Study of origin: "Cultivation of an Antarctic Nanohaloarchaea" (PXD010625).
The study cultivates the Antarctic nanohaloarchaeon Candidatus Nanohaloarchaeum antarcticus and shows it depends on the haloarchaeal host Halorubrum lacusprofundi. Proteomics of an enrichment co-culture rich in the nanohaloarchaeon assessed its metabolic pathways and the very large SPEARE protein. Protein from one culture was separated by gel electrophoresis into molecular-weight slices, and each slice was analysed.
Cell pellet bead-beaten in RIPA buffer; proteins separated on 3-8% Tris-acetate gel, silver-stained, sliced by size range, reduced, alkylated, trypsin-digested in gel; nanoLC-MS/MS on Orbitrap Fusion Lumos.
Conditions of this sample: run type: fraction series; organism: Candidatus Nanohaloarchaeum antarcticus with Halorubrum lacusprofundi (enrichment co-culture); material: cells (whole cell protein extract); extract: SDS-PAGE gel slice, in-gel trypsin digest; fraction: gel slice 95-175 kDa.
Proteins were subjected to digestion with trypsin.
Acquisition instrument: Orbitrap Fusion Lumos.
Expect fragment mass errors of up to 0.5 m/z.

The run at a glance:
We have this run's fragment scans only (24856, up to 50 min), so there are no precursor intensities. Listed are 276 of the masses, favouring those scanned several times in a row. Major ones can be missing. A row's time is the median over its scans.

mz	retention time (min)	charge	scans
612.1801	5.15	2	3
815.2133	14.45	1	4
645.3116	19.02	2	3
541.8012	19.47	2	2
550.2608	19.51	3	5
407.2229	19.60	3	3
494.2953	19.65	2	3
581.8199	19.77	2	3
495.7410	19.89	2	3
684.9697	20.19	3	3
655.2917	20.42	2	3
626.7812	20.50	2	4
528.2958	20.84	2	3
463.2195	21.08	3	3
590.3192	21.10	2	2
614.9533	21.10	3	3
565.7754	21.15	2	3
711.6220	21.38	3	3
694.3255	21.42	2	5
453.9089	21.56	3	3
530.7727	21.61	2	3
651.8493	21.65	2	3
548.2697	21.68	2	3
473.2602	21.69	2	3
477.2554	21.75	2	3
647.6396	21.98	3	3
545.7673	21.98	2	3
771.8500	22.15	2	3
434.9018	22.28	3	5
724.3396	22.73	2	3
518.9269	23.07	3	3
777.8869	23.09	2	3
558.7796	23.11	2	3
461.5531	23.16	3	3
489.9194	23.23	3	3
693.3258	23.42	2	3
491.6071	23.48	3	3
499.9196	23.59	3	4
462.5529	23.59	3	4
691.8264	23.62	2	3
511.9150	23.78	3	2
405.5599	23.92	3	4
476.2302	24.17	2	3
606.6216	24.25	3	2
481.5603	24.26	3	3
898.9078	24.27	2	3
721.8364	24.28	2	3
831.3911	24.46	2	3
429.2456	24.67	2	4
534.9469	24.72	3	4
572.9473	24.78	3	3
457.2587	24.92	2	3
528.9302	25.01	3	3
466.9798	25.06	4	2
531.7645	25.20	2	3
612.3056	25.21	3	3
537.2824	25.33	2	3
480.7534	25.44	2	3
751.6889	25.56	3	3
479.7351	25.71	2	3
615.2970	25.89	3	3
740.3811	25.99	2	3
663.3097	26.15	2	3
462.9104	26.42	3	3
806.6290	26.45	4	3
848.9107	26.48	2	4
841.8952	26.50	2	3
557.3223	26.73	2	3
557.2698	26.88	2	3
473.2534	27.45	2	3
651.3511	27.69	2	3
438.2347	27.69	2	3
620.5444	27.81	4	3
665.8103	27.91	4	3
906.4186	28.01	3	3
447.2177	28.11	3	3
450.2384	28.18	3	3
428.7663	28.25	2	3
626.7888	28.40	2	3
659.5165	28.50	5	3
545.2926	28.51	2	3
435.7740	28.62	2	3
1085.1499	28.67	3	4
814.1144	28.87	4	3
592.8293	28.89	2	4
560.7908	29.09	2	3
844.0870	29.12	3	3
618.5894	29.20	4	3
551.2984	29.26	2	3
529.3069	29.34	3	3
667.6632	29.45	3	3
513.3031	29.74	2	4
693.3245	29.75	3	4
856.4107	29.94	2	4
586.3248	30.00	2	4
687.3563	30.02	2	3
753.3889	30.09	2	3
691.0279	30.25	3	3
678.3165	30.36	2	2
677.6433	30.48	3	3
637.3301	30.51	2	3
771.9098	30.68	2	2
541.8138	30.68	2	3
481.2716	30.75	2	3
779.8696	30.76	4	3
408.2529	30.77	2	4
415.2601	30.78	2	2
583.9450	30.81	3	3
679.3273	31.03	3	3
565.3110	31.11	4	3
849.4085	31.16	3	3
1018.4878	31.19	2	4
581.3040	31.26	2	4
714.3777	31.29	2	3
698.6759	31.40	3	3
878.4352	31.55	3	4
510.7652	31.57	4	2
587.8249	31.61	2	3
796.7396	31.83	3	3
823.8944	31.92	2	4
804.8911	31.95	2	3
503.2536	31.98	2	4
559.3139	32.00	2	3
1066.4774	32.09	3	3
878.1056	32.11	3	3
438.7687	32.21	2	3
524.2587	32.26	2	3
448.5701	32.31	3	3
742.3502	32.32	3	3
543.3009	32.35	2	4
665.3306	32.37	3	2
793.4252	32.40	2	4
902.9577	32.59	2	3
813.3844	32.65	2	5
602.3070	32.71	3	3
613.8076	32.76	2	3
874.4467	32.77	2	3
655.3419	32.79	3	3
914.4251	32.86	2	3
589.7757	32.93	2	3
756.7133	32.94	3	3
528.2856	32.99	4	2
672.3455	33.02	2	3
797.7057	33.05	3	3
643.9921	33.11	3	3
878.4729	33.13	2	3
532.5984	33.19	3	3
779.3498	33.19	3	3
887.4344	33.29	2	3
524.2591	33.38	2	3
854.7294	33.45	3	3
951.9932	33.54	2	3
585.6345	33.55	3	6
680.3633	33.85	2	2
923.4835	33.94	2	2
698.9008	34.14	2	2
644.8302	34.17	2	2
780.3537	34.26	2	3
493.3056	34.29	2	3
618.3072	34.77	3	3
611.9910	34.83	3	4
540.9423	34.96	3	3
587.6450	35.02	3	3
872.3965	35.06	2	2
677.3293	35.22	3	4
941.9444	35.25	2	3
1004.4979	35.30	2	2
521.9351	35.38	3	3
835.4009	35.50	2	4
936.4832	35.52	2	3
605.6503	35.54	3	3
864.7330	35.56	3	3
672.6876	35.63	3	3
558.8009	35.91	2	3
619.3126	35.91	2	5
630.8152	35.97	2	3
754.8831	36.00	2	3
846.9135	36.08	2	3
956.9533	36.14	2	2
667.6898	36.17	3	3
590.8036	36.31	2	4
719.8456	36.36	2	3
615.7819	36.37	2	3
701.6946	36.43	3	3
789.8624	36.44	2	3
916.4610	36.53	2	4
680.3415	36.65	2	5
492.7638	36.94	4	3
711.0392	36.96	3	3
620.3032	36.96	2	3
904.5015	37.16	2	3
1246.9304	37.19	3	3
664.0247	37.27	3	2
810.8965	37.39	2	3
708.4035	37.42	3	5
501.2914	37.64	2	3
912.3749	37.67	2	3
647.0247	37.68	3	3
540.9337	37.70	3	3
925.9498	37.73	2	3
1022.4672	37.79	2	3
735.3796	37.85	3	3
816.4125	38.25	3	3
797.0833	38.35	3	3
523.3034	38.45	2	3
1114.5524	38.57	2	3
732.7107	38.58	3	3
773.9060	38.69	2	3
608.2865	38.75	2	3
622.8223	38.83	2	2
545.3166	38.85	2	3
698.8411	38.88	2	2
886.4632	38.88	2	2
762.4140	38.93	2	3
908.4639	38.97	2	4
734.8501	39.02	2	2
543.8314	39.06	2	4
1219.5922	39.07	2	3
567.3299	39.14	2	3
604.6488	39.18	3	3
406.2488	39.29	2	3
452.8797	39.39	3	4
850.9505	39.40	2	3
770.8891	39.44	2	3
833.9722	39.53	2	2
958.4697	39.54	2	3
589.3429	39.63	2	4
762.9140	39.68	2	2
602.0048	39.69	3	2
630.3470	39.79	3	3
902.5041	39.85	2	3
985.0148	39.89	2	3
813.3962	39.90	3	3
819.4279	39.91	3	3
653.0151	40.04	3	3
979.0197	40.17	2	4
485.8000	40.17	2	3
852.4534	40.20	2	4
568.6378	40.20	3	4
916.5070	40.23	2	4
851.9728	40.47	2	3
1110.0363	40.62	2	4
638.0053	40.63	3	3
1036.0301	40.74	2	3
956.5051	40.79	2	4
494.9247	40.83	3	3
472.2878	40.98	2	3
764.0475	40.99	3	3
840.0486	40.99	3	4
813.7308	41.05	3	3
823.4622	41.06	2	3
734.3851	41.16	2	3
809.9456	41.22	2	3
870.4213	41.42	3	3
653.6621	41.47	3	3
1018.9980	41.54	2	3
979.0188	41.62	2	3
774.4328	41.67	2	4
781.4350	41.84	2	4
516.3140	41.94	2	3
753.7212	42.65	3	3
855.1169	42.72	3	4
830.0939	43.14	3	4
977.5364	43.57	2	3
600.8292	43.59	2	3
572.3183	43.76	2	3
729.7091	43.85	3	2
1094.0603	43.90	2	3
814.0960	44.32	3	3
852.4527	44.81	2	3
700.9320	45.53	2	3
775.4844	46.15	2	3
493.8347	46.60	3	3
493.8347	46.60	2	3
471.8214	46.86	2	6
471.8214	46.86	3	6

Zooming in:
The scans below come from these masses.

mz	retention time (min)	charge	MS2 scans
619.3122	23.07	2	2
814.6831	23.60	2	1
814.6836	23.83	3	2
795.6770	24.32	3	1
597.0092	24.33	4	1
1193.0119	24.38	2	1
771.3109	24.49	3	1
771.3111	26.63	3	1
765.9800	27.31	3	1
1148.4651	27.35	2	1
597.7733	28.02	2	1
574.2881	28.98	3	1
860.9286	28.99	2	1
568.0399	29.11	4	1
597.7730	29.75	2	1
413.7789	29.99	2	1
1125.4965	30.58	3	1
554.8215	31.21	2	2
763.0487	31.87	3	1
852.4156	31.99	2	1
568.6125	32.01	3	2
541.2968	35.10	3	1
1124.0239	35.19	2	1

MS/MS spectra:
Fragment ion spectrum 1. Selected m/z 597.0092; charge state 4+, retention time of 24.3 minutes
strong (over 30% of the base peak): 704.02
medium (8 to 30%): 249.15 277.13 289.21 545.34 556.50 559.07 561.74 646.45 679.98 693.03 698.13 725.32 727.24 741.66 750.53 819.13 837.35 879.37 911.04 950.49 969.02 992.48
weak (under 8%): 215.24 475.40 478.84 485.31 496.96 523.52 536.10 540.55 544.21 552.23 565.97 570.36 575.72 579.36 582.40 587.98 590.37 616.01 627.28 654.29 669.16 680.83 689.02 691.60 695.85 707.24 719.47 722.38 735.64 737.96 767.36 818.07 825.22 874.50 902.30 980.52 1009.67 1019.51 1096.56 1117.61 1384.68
Peak labels: 289.21 = y2, 475.40 = y4, 590.37 = y5, 719.47 = y6, 879.37 = y7, 992.48 = y8, 1384.68 = y12, 693.03 = y12 2+, 750.53 = y13 2+, 819.13 = y14 2+, 969.02 = y17 2+, 646.45 = y17 3+, 1019.51 = y18 2+, 679.98 = y18 3+, 704.02 = y19 3+, 277.13 = b2, 249.15 = a2, 741.66 = y20 3+ or y13-H2O 2+
Peptide call: YLATGNEHDPTGHIC[Carbamidomethyl]EDADNR (prob. 99%)

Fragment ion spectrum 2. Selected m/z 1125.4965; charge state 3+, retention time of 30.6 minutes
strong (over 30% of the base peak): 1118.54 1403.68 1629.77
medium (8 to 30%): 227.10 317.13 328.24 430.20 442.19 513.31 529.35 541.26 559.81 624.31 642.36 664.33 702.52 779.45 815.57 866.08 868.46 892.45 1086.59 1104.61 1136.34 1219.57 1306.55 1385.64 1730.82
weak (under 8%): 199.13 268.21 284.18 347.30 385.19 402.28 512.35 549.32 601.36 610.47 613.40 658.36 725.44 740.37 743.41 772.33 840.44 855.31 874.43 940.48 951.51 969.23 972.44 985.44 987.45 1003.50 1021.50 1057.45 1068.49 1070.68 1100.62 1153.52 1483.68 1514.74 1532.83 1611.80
Peak labels: 347.30 = y3, 549.32 = y5, 664.33 = y6, 779.45 = y7, 892.45 = y8, 1021.50 = y9, 1118.54 = y10, 559.81 = y10 2+, 1219.57 = y11, 610.47 = y11 2+, 1306.55 = y12, 1403.68 = y13, 702.52 = y13 2+, 1532.83 = y14, 1629.77 = y15, 815.57 = y15 2+, 1730.82 = y16, 866.08 = y16 2+, 1136.34 = y22 2+, 317.13 = b3, 430.20 = b4, 529.35 = b5, 658.36 = b6, 1104.61 = b10, 1100.62 = y10-H2O, 1385.64 = y13-H2O, 1611.80 = y15-H2O, 512.35 = b5-NH3, 1086.59 = b10-H2O, 402.28 = a4
Peptide call: SNDIVETDETPADTGVTPEPSTPEIDDSDAEK (prob. 99%)

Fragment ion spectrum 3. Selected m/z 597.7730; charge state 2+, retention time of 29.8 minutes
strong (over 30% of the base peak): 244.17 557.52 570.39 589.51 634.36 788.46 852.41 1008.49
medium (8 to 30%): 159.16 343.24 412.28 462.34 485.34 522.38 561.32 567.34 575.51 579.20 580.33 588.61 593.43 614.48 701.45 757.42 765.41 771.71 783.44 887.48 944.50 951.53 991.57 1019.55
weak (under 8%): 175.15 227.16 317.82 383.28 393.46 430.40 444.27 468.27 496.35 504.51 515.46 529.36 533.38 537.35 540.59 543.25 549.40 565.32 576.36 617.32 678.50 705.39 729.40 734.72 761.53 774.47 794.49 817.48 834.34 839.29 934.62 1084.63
Peak labels: 175.15 = y1, 537.35 = y4, 634.36 = y5, 317.82 = y5 2+, 765.41 = y6, 383.28 = y6 2+, 852.41 = y7, 951.53 = y8, 1008.49 = y9, 244.17 = b2, 343.24 = b3, 430.40 = b4, 561.32 = b5, 617.32 = y5-NH3, 834.34 = y7-H2O, 991.57 = y9-NH3, 227.16 = b2-NH3, 412.28 = b4-H2O, 543.25 = b5-H2O, 533.38 = a5
Peptide call: WGVSMPSM[Oxidation]QR (prob. 99%)

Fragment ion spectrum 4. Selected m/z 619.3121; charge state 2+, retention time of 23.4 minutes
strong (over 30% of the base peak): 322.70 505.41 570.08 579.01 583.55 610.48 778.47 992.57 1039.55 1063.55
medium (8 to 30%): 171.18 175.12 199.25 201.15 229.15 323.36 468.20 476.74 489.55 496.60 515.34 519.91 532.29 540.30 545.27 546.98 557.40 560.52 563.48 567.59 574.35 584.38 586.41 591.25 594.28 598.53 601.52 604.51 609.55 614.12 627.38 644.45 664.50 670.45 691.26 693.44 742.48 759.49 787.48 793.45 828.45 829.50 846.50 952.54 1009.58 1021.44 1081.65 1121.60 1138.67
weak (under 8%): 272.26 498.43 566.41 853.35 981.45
Peak labels: 175.12 = y1, 515.34 = y4, 644.45 = y5, 322.70 = y5 2+, 759.49 = y6, 846.50 = y7, 1009.58 = y8, 505.41 = y8 2+, 1138.67 = y9, 570.08 = y9 2+, 229.15 = b2, 594.28 = b5, 1063.55 = b9, 498.43 = y4-NH3, 627.38 = y5-NH3, 828.45 = y7-H2O, 829.50 = y7-NH3, 992.57 = y8-NH3, 1121.60 = y9-NH3, 201.15 = a2, 566.41 = a5, 610.48 = p-H2O 2+
Peptide call: VEYSDEAIRR (prob. 99%)

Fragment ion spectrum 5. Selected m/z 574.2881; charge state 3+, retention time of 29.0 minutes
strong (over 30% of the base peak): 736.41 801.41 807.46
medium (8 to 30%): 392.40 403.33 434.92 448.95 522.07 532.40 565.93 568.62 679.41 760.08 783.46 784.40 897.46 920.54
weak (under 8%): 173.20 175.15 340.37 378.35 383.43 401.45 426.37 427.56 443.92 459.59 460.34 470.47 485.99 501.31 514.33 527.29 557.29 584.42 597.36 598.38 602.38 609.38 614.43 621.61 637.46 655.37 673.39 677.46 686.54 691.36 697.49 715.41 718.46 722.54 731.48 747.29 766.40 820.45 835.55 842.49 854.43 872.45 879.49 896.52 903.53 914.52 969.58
Peak labels: 175.15 = y1, 403.33 = y3, 532.40 = y4, 679.41 = y5, 736.41 = y6, 807.46 = y7, 920.54 = y8, 801.41 = b8, 914.52 = b9, 522.07 = b11 2+, 514.33 = y4-H2O, 718.46 = y6-H2O, 527.29 = b5-NH3, 597.36 = b6-H2O, 655.37 = b7-NH3, 783.46 = b8-H2O, 784.40 = b8-NH3, 392.40 = b8-H2O 2+, 896.52 = b9-H2O, 897.46 = b9-NH3, 448.95 = b9-H2O 2+, 568.62 = p-H2O 3+
Peptide call: QATKDAGEIAGFEVER (prob. 90%)

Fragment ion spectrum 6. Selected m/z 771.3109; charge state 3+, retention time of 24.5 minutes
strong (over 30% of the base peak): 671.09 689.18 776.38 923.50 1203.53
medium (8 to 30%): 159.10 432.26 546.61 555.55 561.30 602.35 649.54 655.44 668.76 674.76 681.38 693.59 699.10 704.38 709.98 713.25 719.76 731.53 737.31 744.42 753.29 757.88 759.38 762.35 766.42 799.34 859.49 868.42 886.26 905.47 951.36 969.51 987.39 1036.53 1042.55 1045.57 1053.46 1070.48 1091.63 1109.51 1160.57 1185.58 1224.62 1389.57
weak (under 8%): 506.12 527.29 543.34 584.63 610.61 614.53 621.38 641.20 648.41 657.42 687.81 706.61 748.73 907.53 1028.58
Peak labels: 432.26 = y3, 561.30 = y4, 689.18 = y5, 776.38 = y6, 923.50 = y7, 1109.51 = y8, 555.55 = y8 2+, 1224.62 = y9, 671.09 = b6, 799.34 = b8, 886.26 = b9, 987.39 = b10, 1203.53 = b12, 602.35 = b12 2+, 1389.57 = b13, 543.34 = y4-H2O, 759.38 = y6-NH3, 905.47 = y7-H2O, 868.42 = b9-H2O, 1070.48 = b11-H2O, 1185.58 = b12-H2O, 159.10 = W immonium
Peptide call: MGETHDGASTTDWM[Oxidation]SQEQER (prob. 99%)

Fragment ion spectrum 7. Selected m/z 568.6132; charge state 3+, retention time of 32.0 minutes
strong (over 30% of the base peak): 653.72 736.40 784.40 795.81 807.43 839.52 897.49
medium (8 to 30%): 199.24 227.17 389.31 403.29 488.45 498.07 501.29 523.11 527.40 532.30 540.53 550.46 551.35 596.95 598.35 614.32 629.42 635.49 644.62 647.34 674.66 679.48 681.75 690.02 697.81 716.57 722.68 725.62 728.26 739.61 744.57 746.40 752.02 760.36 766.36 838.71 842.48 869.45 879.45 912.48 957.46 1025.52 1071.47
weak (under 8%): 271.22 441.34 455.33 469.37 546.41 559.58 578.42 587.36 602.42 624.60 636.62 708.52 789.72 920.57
Relative to scan 5, this peptide measures about 17.02 Da lighter. The peaks in common include that scan's y3, y4, y5, y6, y7 and y8. Shifted by that mass: scan 5's b8 to 784.40, b9 to 897.49.
Peak labels: 403.29 = y3, 532.30 = y4, 679.48 = y5, 736.40 = y6, 807.43 = y7, 920.57 = y8, 527.40 = b5, 598.35 = b6, 784.40 = b8, 897.49 = b9, 1025.52 = b11, 766.36 = b8-H2O, 879.45 = b9-H2O
Peptide call: [Gln->pyro-Glu]-QATKDAGEIAGFEVER (prob. 99%)

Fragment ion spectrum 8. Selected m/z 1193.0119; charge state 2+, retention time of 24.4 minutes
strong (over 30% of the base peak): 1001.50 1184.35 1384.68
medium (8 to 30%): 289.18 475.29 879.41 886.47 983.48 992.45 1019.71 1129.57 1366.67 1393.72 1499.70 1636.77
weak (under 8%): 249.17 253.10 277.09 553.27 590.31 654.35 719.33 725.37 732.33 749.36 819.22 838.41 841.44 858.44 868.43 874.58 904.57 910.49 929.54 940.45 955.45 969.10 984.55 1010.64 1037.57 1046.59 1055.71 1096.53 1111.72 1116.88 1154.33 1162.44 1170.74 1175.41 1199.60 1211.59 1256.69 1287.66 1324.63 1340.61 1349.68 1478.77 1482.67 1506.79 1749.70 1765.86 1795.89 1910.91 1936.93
Same neutral mass as scan 1, in a different charge state and at about the same time. Shared peaks include that scan's y4, y5, y6, y7, y8, y12, y17 2+ and y18 2+.
Peak labels: 289.18 = y2, 475.29 = y4, 590.31 = y5, 719.33 = y6, 879.41 = y7, 992.45 = y8, 1129.57 = y9, 1287.66 = y11, 1384.68 = y12, 1499.70 = y13, 1636.77 = y14, 1765.86 = y15, 940.45 = y16 2+, 1936.93 = y17, 969.10 = y17 2+, 1019.71 = y18 2+, 277.09 = b2, 749.36 = b7, 886.47 = b8, 1001.50 = b9, 1199.60 = b11, 1256.69 = b12, 1393.72 = b13, 1506.79 = b14, 1795.89 = b16, 1910.91 = b17, 1366.67 = y12-H2O, 1482.67 = y13-NH3, 874.58 = y15-H2O 2+, 732.33 = b7-NH3, 868.43 = b8-H2O, 983.48 = b9-H2O, 249.17 = a2, 858.44 = a8, 1478.77 = a14, 1184.35 = p-H2O 2+
Peptide call: YLATGNEHDPTGHIC[Carbamidomethyl]EDADNR (prob. 99%)

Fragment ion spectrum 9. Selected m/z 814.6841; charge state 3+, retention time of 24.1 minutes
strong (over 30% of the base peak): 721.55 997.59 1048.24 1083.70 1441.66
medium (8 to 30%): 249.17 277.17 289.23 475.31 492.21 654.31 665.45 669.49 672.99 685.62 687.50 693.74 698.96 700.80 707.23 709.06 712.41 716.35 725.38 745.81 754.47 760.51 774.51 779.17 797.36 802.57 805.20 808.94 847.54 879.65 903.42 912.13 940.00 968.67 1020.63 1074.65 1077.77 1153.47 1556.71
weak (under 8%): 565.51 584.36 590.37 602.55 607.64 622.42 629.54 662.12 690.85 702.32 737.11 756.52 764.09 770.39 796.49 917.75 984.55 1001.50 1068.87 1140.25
Against scan 8, the neutral mass is about 57.02 Da heavier. Shared peaks include that scan's b2, b9, y2, y4 and y5. Moved by the same mass, divided by the ion's charge: scan 8's y12 to 1441.66, y13 to 1556.71, y17 2+ to 997.59, y18 2+ to 1048.24.
Peak labels: 289.23 = y2, 475.31 = y4, 590.37 = y5, 622.42 = y10 2+, 672.99 = y11 2+, 1441.66 = y12, 721.55 = y12 2+, 1556.71 = y13, 779.17 = y13 2+, 847.54 = y14 2+, 565.51 = y14 3+, 912.13 = y15 2+, 997.59 = y17 2+, 665.45 = y17 3+, 1048.24 = y18 2+, 1083.70 = y19 2+, 1140.25 = y20 2+, 760.51 = y20 3+, 277.17 = b2, 1001.50 = b9, 1077.77 = b19 2+, 702.32 = y6-NH3, 712.41 = y12-H2O 2+, 1074.65 = y19-H2O 2+, 249.17 = a2, 808.94 = p-H2O 3+
Peptide call: YLATGNEHDPTGH[Carbamidomethyl]IC[Carbamidomethyl]EDADNR (prob. 70%)

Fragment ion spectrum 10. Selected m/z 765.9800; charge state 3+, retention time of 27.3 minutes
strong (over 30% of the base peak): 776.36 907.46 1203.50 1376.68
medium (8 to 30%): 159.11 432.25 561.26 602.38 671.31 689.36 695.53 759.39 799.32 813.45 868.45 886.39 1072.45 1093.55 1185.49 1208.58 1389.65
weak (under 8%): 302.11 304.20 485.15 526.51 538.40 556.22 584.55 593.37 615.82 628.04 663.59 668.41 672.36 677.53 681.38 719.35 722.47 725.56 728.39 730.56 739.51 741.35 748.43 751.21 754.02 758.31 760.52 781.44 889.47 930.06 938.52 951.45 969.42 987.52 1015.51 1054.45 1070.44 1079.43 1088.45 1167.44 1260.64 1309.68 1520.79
Against scan 6, this peptide measures about 15.99 Da lighter. Recurring here: scan 6's b10, b12, b12 2+, b13, y3, y4, y5 and y6. Moved by the same mass: scan 6's y7 to 907.46, y8 to 1093.55, y9 to 1208.58.
Peak labels: 304.20 = y2, 432.25 = y3, 561.26 = y4, 689.36 = y5, 776.36 = y6, 907.46 = y7, 1093.55 = y8, 1208.58 = y9, 1309.68 = y10, 813.45 = y14 2+, 1054.45 = y18 2+, 556.22 = b5, 671.31 = b6, 728.39 = b7, 799.32 = b8, 886.39 = b9, 987.52 = b10, 1088.45 = b11, 1203.50 = b12, 602.38 = b12 2+, 1389.65 = b13, 695.53 = b13 2+, 758.31 = y6-H2O, 759.39 = y6-NH3, 889.47 = y7-H2O, 781.44 = b8-H2O, 969.42 = b10-H2O, 1070.44 = b11-H2O, 1185.49 = b12-H2O, 593.37 = b12-H2O 2+, 868.45 = b16 2+ or b9-H2O, 159.11 = W immonium, 760.52 = y6-NH3 M+1
Peptide call: MGETHDGASTTDWMSQEQER (prob. 99%)

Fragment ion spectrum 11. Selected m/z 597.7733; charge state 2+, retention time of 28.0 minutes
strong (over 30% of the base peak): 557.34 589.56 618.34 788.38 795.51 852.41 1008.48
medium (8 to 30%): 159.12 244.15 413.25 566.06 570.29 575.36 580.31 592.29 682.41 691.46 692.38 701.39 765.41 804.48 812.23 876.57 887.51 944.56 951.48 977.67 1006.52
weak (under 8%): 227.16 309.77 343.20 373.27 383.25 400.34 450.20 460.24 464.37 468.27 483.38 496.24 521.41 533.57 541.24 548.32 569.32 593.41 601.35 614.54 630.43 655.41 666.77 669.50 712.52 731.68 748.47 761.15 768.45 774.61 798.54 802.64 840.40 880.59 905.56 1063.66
Same precursor as scan 3, but 2 min earlier. A modification may sit on another residue here, which would move the fragments between the two sites. Recurring here: that scan's b2, b3, y6, y6 2+, y7, y8 and y9.
Peak labels: 521.41 = y4, 618.34 = y5, 309.77 = y5 2+, 765.41 = y6, 383.25 = y6 2+, 852.41 = y7, 951.48 = y8, 1008.48 = y9, 244.15 = b2, 343.20 = b3, 601.35 = y5-NH3, 227.16 = b2-NH3, 413.25 = b4-NH3
Peptide call: WGVSM[Oxidation]PSMQR (prob. 99%)

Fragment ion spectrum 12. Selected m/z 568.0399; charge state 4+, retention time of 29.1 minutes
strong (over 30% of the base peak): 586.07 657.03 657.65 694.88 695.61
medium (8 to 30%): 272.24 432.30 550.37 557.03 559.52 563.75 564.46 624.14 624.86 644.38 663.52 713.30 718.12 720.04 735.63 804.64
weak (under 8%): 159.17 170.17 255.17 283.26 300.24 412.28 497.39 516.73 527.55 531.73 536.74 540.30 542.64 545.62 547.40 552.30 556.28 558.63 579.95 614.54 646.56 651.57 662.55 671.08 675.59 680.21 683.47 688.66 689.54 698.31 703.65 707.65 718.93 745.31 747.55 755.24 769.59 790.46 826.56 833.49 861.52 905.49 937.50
Peak labels: 432.30 = y4, 547.40 = y5, 644.38 = y6, 735.63 = y13 2+, 624.14 = y16 3+, 657.03 = y17 3+, 694.88 = y18 3+, 300.24 = b2, 861.52 = b14 2+, 272.24 = a2
Peptide call: WLVDERPSIRQEDPDGTVR selected as M+1 (prob. 99%)

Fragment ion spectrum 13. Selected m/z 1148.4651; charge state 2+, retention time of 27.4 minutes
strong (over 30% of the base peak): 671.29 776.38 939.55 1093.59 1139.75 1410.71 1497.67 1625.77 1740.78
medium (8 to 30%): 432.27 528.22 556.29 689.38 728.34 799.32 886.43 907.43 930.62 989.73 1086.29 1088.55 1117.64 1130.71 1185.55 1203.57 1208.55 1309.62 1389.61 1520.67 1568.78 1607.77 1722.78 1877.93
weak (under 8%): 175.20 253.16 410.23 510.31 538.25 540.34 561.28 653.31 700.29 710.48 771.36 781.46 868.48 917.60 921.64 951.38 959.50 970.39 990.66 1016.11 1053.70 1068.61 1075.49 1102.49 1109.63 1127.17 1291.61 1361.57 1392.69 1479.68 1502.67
The same neutral mass as scan 10, in a different charge state and at about the same time. Shared peaks include scan 10's y3, y4, y5, y6, y7, y8, y9 and y10.
Peak labels: 175.20 = y1, 432.27 = y3, 561.28 = y4, 689.38 = y5, 776.38 = y6, 907.43 = y7, 1093.59 = y8, 1208.55 = y9, 1309.62 = y10, 1410.71 = y11, 1497.67 = y12, 1568.78 = y13, 1625.77 = y14, 1740.78 = y15, 1877.93 = y16, 939.55 = y16 2+, 556.29 = b5, 671.29 = b6, 728.34 = b7, 799.32 = b8, 886.43 = b9, 1088.55 = b11, 1203.57 = b12, 1389.61 = b13, 1520.67 = b14, 1075.49 = y8-H2O, 1291.61 = y10-H2O, 1392.69 = y11-H2O, 1479.68 = y12-H2O, 1722.78 = y15-H2O, 930.62 = y16-H2O 2+, 538.25 = b5-H2O, 653.31 = b6-H2O, 710.48 = b7-H2O, 781.46 = b8-H2O, 868.48 = b9-H2O, 970.39 = b10-NH3, 1185.55 = b12-H2O, 1502.67 = b14-H2O, 528.22 = a5, 700.29 = a7, 771.36 = a8, 959.50 = a10, 1361.57 = a13, 1607.77 = b15 or y14-H2O, 1139.75 = p-H2O 2+
Peptide call: MGETHDGASTTDWMSQEQER (prob. 99%)

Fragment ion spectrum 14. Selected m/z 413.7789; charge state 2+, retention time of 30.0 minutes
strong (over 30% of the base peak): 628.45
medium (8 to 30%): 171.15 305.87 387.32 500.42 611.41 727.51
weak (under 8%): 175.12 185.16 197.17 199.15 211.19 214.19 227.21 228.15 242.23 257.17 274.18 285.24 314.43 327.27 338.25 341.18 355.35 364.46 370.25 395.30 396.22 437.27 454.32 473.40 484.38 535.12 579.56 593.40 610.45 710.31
Peak labels: 175.12 = y1, 274.18 = y2, 387.32 = y3, 500.42 = y4, 628.45 = y5, 727.51 = y6, 199.15 = b2, 327.27 = b3, 257.17 = y2-NH3, 370.25 = y3-NH3, 610.45 = y5-H2O, 611.41 = y5-NH3, 171.15 = a2
Peptide call: VVQILVR (prob. 99%)

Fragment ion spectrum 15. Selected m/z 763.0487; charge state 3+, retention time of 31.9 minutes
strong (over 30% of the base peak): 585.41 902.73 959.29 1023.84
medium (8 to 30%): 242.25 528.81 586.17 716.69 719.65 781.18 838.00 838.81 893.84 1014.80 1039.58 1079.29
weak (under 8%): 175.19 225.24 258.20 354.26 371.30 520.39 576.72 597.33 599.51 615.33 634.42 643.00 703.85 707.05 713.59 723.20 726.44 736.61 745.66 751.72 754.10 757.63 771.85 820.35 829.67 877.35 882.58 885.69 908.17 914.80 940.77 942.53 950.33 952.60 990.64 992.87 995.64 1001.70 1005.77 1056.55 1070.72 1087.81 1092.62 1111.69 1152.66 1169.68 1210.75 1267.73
Peak labels: 1056.55 = y9, 528.81 = y9 2+, 1169.68 = y10, 585.41 = y10 2+, 643.00 = y11 2+, 716.69 = y12 2+, 781.18 = y13 2+, 838.00 = y14 2+, 902.73 = y15 2+, 959.29 = y16 2+, 1023.84 = y17 2+, 1087.81 = y18 2+, 242.25 = b2, 371.30 = b3, 1039.58 = y9-NH3, 1152.66 = y10-NH3, 1267.73 = y11-NH3, 1014.80 = y17-H2O 2+, 719.65 = y18-H2O 3+, 225.24 = b2-NH3, 354.26 = b3-NH3, 893.84 = y15-H2O 2+ or y15-NH3 2+
Peptide call: LQELENEFDLPTQNSPTRR (prob. 99%)

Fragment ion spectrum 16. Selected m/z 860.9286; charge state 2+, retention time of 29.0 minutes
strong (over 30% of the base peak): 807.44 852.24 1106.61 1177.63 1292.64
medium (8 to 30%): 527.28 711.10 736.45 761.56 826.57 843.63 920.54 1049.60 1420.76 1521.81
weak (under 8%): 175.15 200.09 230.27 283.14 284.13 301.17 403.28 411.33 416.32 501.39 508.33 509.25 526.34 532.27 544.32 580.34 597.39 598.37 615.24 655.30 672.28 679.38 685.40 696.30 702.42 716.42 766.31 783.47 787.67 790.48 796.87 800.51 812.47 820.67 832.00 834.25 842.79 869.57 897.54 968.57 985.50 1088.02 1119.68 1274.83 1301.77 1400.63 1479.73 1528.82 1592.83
The same neutral mass as scan 5, at another charge and at about the same time. Recurring here: that scan's y1, y3, y4, y5, y6, y7 and y8.
Peak labels: 175.15 = y1, 403.28 = y3, 532.27 = y4, 679.38 = y5, 736.45 = y6, 807.44 = y7, 920.54 = y8, 1049.60 = y9, 1106.61 = y10, 1177.63 = y11, 1292.64 = y12, 1420.76 = y13, 711.10 = y13 2+, 1521.81 = y14, 761.56 = y14 2+, 1592.83 = y15, 796.87 = y15 2+, 200.09 = b2, 301.17 = b3, 544.32 = b5, 615.24 = b6, 985.50 = b10, 580.34 = y11-H2O 2+, 283.14 = b3-H2O, 411.33 = b4-H2O, 526.34 = b5-H2O, 527.28 = b5-NH3, 597.39 = b6-H2O, 598.37 = b6-NH3, 655.30 = b7-NH3, 783.47 = b8-H2O, 897.54 = b9-NH3, 968.57 = b10-NH3, 1301.77 = b13-NH3, 1528.82 = b15-H2O, 852.24 = p-H2O 2+
Peptide call: QATKDAGEIAGFEVER (prob. 99%)

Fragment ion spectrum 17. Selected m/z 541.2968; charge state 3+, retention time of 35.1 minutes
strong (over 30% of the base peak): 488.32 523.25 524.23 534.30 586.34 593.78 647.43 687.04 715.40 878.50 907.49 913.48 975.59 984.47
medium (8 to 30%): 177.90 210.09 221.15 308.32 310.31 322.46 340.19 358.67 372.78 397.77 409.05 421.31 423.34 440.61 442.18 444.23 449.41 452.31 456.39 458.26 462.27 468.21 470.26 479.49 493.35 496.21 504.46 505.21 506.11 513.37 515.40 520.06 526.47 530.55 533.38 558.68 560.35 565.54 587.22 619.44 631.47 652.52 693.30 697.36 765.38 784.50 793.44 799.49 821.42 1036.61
Peak labels: 423.34 = y3, 586.34 = y4, 715.40 = y5, 878.50 = y6, 975.59 = y7, 488.32 = y7 2+, 340.19 = b3, 534.30 = b5, 647.43 = b6, 372.78 = b7 2+, 907.49 = b8, 1036.61 = b9, 697.36 = y5-H2O, 587.22 = y4 M+1
Peptide call: LLIHGIPYEYTFR (prob. 95%)

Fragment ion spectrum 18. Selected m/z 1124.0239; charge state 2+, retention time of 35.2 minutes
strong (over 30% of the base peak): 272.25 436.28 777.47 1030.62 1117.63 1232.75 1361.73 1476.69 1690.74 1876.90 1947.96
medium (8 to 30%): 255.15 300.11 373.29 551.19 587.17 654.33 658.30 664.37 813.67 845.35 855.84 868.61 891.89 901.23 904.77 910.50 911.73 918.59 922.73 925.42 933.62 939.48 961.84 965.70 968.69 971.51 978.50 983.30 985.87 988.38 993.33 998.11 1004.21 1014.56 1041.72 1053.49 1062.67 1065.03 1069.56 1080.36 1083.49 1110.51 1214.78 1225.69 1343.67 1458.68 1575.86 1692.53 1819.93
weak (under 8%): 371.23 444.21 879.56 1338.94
Peak labels: 436.28 = y4, 551.19 = y5, 664.37 = y6, 777.47 = y7, 933.62 = y9, 1030.62 = y10, 1117.63 = y11, 1232.75 = y12, 1361.73 = y13, 1476.69 = y14, 1575.86 = y15, 1690.74 = y16, 1819.93 = y17, 910.50 = y17 2+, 1876.90 = y18, 1947.96 = y19, 300.11 = b2, 371.23 = b3, 1458.68 = y14-H2O, 965.70 = y19-H2O 2+, 654.33 = b6-H2O, 272.25 = a2, 1343.67 = y13-H2O or a13
Peptide call: WIAGEDVDEDSPGVLLDSSSR (prob. 99%)

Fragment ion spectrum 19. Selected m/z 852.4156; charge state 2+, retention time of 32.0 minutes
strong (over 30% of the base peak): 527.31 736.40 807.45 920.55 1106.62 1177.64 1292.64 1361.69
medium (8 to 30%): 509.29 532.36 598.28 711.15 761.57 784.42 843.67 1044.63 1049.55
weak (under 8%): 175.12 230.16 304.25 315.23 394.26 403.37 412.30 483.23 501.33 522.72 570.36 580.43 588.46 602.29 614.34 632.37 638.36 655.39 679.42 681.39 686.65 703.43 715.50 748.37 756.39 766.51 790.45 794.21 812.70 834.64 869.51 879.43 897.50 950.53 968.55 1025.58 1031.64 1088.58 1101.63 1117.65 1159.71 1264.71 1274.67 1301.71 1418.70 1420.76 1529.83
Same neutral mass as scan 7, at another charge and at about the same time. Shared peaks include that scan's b9, b11, y3, y4, y5, y6, y7 and y8.
Peak labels: 175.12 = y1, 304.25 = y2, 403.37 = y3, 532.36 = y4, 679.42 = y5, 736.40 = y6, 807.45 = y7, 920.55 = y8, 1049.55 = y9, 1106.62 = y10, 1177.64 = y11, 1292.64 = y12, 1420.76 = y13, 711.15 = y13 2+, 761.57 = y14 2+, 412.30 = b4, 527.31 = b5, 598.28 = b6, 655.39 = b7, 784.42 = b8, 897.50 = b9, 968.55 = b10, 1025.58 = b11, 1301.71 = b13, 1529.83 = b15, 790.45 = y7-NH3, 1031.64 = y9-H2O, 1088.58 = y10-H2O, 1159.71 = y11-H2O, 1274.67 = y12-H2O, 394.26 = b4-H2O, 509.29 = b5-H2O, 638.36 = b7-NH3, 766.51 = b8-H2O, 879.43 = b9-H2O, 950.53 = b10-H2O, 570.36 = a6, 869.51 = a9, 843.67 = p-H2O 2+
Peptide call: [Gln->pyro-Glu]-QATKDAGEIAGFEVER (prob. 99%)

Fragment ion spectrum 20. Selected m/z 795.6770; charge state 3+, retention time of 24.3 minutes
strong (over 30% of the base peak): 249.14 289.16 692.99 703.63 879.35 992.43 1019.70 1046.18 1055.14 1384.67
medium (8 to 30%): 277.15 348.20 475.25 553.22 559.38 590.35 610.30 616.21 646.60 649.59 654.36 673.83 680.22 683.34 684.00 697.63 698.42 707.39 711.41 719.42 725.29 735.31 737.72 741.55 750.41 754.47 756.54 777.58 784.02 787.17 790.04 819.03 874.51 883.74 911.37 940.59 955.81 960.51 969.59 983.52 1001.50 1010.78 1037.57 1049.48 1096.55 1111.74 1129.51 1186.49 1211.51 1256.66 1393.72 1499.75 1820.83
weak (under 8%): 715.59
The same neutral mass as scan 8, in a different charge state and at about the same time. The peaks in common include scan 8's y6, y7, y8, y9, y12, y13, y16 2+ and y18 2+.
Peak labels: 289.16 = y2, 475.25 = y4, 590.35 = y5, 719.42 = y6, 879.35 = y7, 992.43 = y8, 1129.51 = y9, 1186.49 = y10, 1384.67 = y12, 692.99 = y12 2+, 1499.75 = y13, 750.41 = y13 2+, 819.03 = y14 2+, 883.74 = y15 2+, 940.59 = y16 2+, 646.60 = y17 3+, 1019.70 = y18 2+, 680.22 = y18 3+, 1055.14 = y19 2+, 703.63 = y19 3+, 1111.74 = y20 2+, 277.15 = b2, 348.20 = b3, 1001.50 = b9, 1256.66 = b12, 1393.72 = b13, 955.81 = b17 2+, 737.72 = b20 3+, 684.00 = y12-H2O 2+, 874.51 = y15-H2O 2+, 1046.18 = y19-H2O 2+, 249.14 = a2, 741.55 = y20 3+ or y13-H2O 2+, 790.04 = p-H2O 3+
Peptide call: YLATGNEHDPTGHIC[Carbamidomethyl]EDADNR (prob. 99%)

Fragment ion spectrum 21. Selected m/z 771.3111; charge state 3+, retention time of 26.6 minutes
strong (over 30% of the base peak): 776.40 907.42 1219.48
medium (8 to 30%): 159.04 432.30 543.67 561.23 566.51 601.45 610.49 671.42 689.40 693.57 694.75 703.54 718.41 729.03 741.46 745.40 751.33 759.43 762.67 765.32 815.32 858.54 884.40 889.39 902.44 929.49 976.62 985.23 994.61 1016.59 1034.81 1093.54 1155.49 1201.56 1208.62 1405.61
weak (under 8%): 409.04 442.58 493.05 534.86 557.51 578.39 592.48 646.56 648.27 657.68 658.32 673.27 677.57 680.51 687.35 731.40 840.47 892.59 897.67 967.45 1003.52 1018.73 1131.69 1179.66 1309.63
Same precursor as scan 6, but 2 min later. A modification may sit on another residue here, which would move the fragments between the two sites. Shared peaks include scan 6's y3, y4, y5 and y6.
Peak labels: 432.30 = y3, 561.23 = y4, 689.40 = y5, 776.40 = y6, 907.42 = y7, 1093.54 = y8, 1208.62 = y9, 1309.63 = y10, 687.35 = b6, 815.32 = b8, 902.44 = b9, 1003.52 = b10, 1219.48 = b12, 610.49 = b12 2+, 1405.61 = b13, 671.42 = y5-H2O, 759.43 = y6-NH3, 889.39 = y7-H2O, 884.40 = b9-H2O, 543.67 = b11-H2O 2+, 601.45 = b12-H2O 2+, 703.54 = b13 2+ or y18 3+, 765.32 = p-H2O 3+, 159.04 = W immonium
Peptide call: M[Oxidation]GETHDGASTTDWMSQEQER (prob. 98%)

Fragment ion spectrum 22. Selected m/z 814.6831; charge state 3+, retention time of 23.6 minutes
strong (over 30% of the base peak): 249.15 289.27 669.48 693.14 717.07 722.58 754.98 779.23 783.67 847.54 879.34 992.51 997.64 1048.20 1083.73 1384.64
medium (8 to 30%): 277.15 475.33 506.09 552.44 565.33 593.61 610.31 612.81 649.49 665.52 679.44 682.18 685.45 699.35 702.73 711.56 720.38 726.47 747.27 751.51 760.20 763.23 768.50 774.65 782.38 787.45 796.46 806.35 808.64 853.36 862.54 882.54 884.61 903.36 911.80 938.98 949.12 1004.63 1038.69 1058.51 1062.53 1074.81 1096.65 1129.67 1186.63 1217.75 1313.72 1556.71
Compared with scan 8, this peptide measures about 57.02 Da heavier. Shared peaks include scan 8's b2, y2, y4, y7, y8, y9 and y12. Shifted by that mass, divided by the ion's charge: that scan's b9 to 1058.51, b12 to 1313.72, y13 to 1556.71, y17 2+ to 997.64, y18 2+ to 1048.20.
Peak labels: 289.27 = y2, 475.33 = y4, 879.34 = y7, 992.51 = y8, 1129.67 = y9, 1186.63 = y10, 1384.64 = y12, 693.14 = y12 2+, 1556.71 = y13, 779.23 = y13 2+, 847.54 = y14 2+, 911.80 = y15 2+, 997.64 = y17 2+, 665.52 = y17 3+, 1048.20 = y18 2+, 699.35 = y18 3+, 1083.73 = y19 2+, 277.15 = b2, 1058.51 = b9, 1313.72 = b12, 782.38 = b14 2+, 862.54 = b15 2+, 249.15 = a2, 565.33 = y9 2+ or y14 3+
Peptide call: YLATGNEHD[Carbamidomethyl]PTGHIC[Carbamidomethyl]EDADNR (prob. 55%); else YLATGNEH[Carbamidomethyl]DPTGHIC[Carbamidomethyl]EDADNR (prob. 30%)
The peaks do not settle the modification site.

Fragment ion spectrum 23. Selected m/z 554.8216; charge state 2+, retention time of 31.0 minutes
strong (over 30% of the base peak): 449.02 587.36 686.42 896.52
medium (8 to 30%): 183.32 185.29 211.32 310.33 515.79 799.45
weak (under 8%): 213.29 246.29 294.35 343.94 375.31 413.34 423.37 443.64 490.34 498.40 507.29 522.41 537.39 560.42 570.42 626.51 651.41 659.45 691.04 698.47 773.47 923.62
Peak labels: 310.33 = y2, 587.36 = b5, 294.35 = b5 2+, 686.42 = b6, 343.94 = b6 2+, 799.45 = b7
Peptide call: KSKENVLYK (prob. 90%)

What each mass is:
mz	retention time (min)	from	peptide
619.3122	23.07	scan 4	VEYSDEAIRR
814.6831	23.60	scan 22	YLATGNEHD[Carbamidomethyl]PTGHIC[Carbamidomethyl]EDADNR (site uncertain)
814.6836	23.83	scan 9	YLATGNEHDPTGH[Carbamidomethyl]IC[Carbamidomethyl]EDADNR (uncertain)
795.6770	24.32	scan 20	YLATGNEHDPTGHIC[Carbamidomethyl]EDADNR
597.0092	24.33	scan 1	YLATGNEHDPTGHIC[Carbamidomethyl]EDADNR
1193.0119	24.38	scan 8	YLATGNEHDPTGHIC[Carbamidomethyl]EDADNR
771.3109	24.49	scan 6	MGETHDGASTTDWM[Oxidation]SQEQER
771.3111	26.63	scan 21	M[Oxidation]GETHDGASTTDWMSQEQER
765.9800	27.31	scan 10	MGETHDGASTTDWMSQEQER
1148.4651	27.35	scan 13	MGETHDGASTTDWMSQEQER
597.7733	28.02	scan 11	WGVSM[Oxidation]PSMQR
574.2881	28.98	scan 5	QATKDAGEIAGFEVER
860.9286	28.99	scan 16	QATKDAGEIAGFEVER
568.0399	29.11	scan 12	WLVDERPSIRQEDPDGTVR selected as M+1
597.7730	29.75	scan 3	WGVSMPSM[Oxidation]QR
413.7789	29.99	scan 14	VVQILVR
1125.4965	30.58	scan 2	SNDIVETDETPADTGVTPEPSTPEIDDSDAEK
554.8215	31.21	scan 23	KSKENVLYK
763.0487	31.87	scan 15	LQELENEFDLPTQNSPTRR
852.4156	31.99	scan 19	[Gln->pyro-Glu]-QATKDAGEIAGFEVER
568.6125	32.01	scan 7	[Gln->pyro-Glu]-QATKDAGEIAGFEVER
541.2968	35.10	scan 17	LLIHGIPYEYTFR
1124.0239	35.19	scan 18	WIAGEDVDEDSPGVLLDSSSR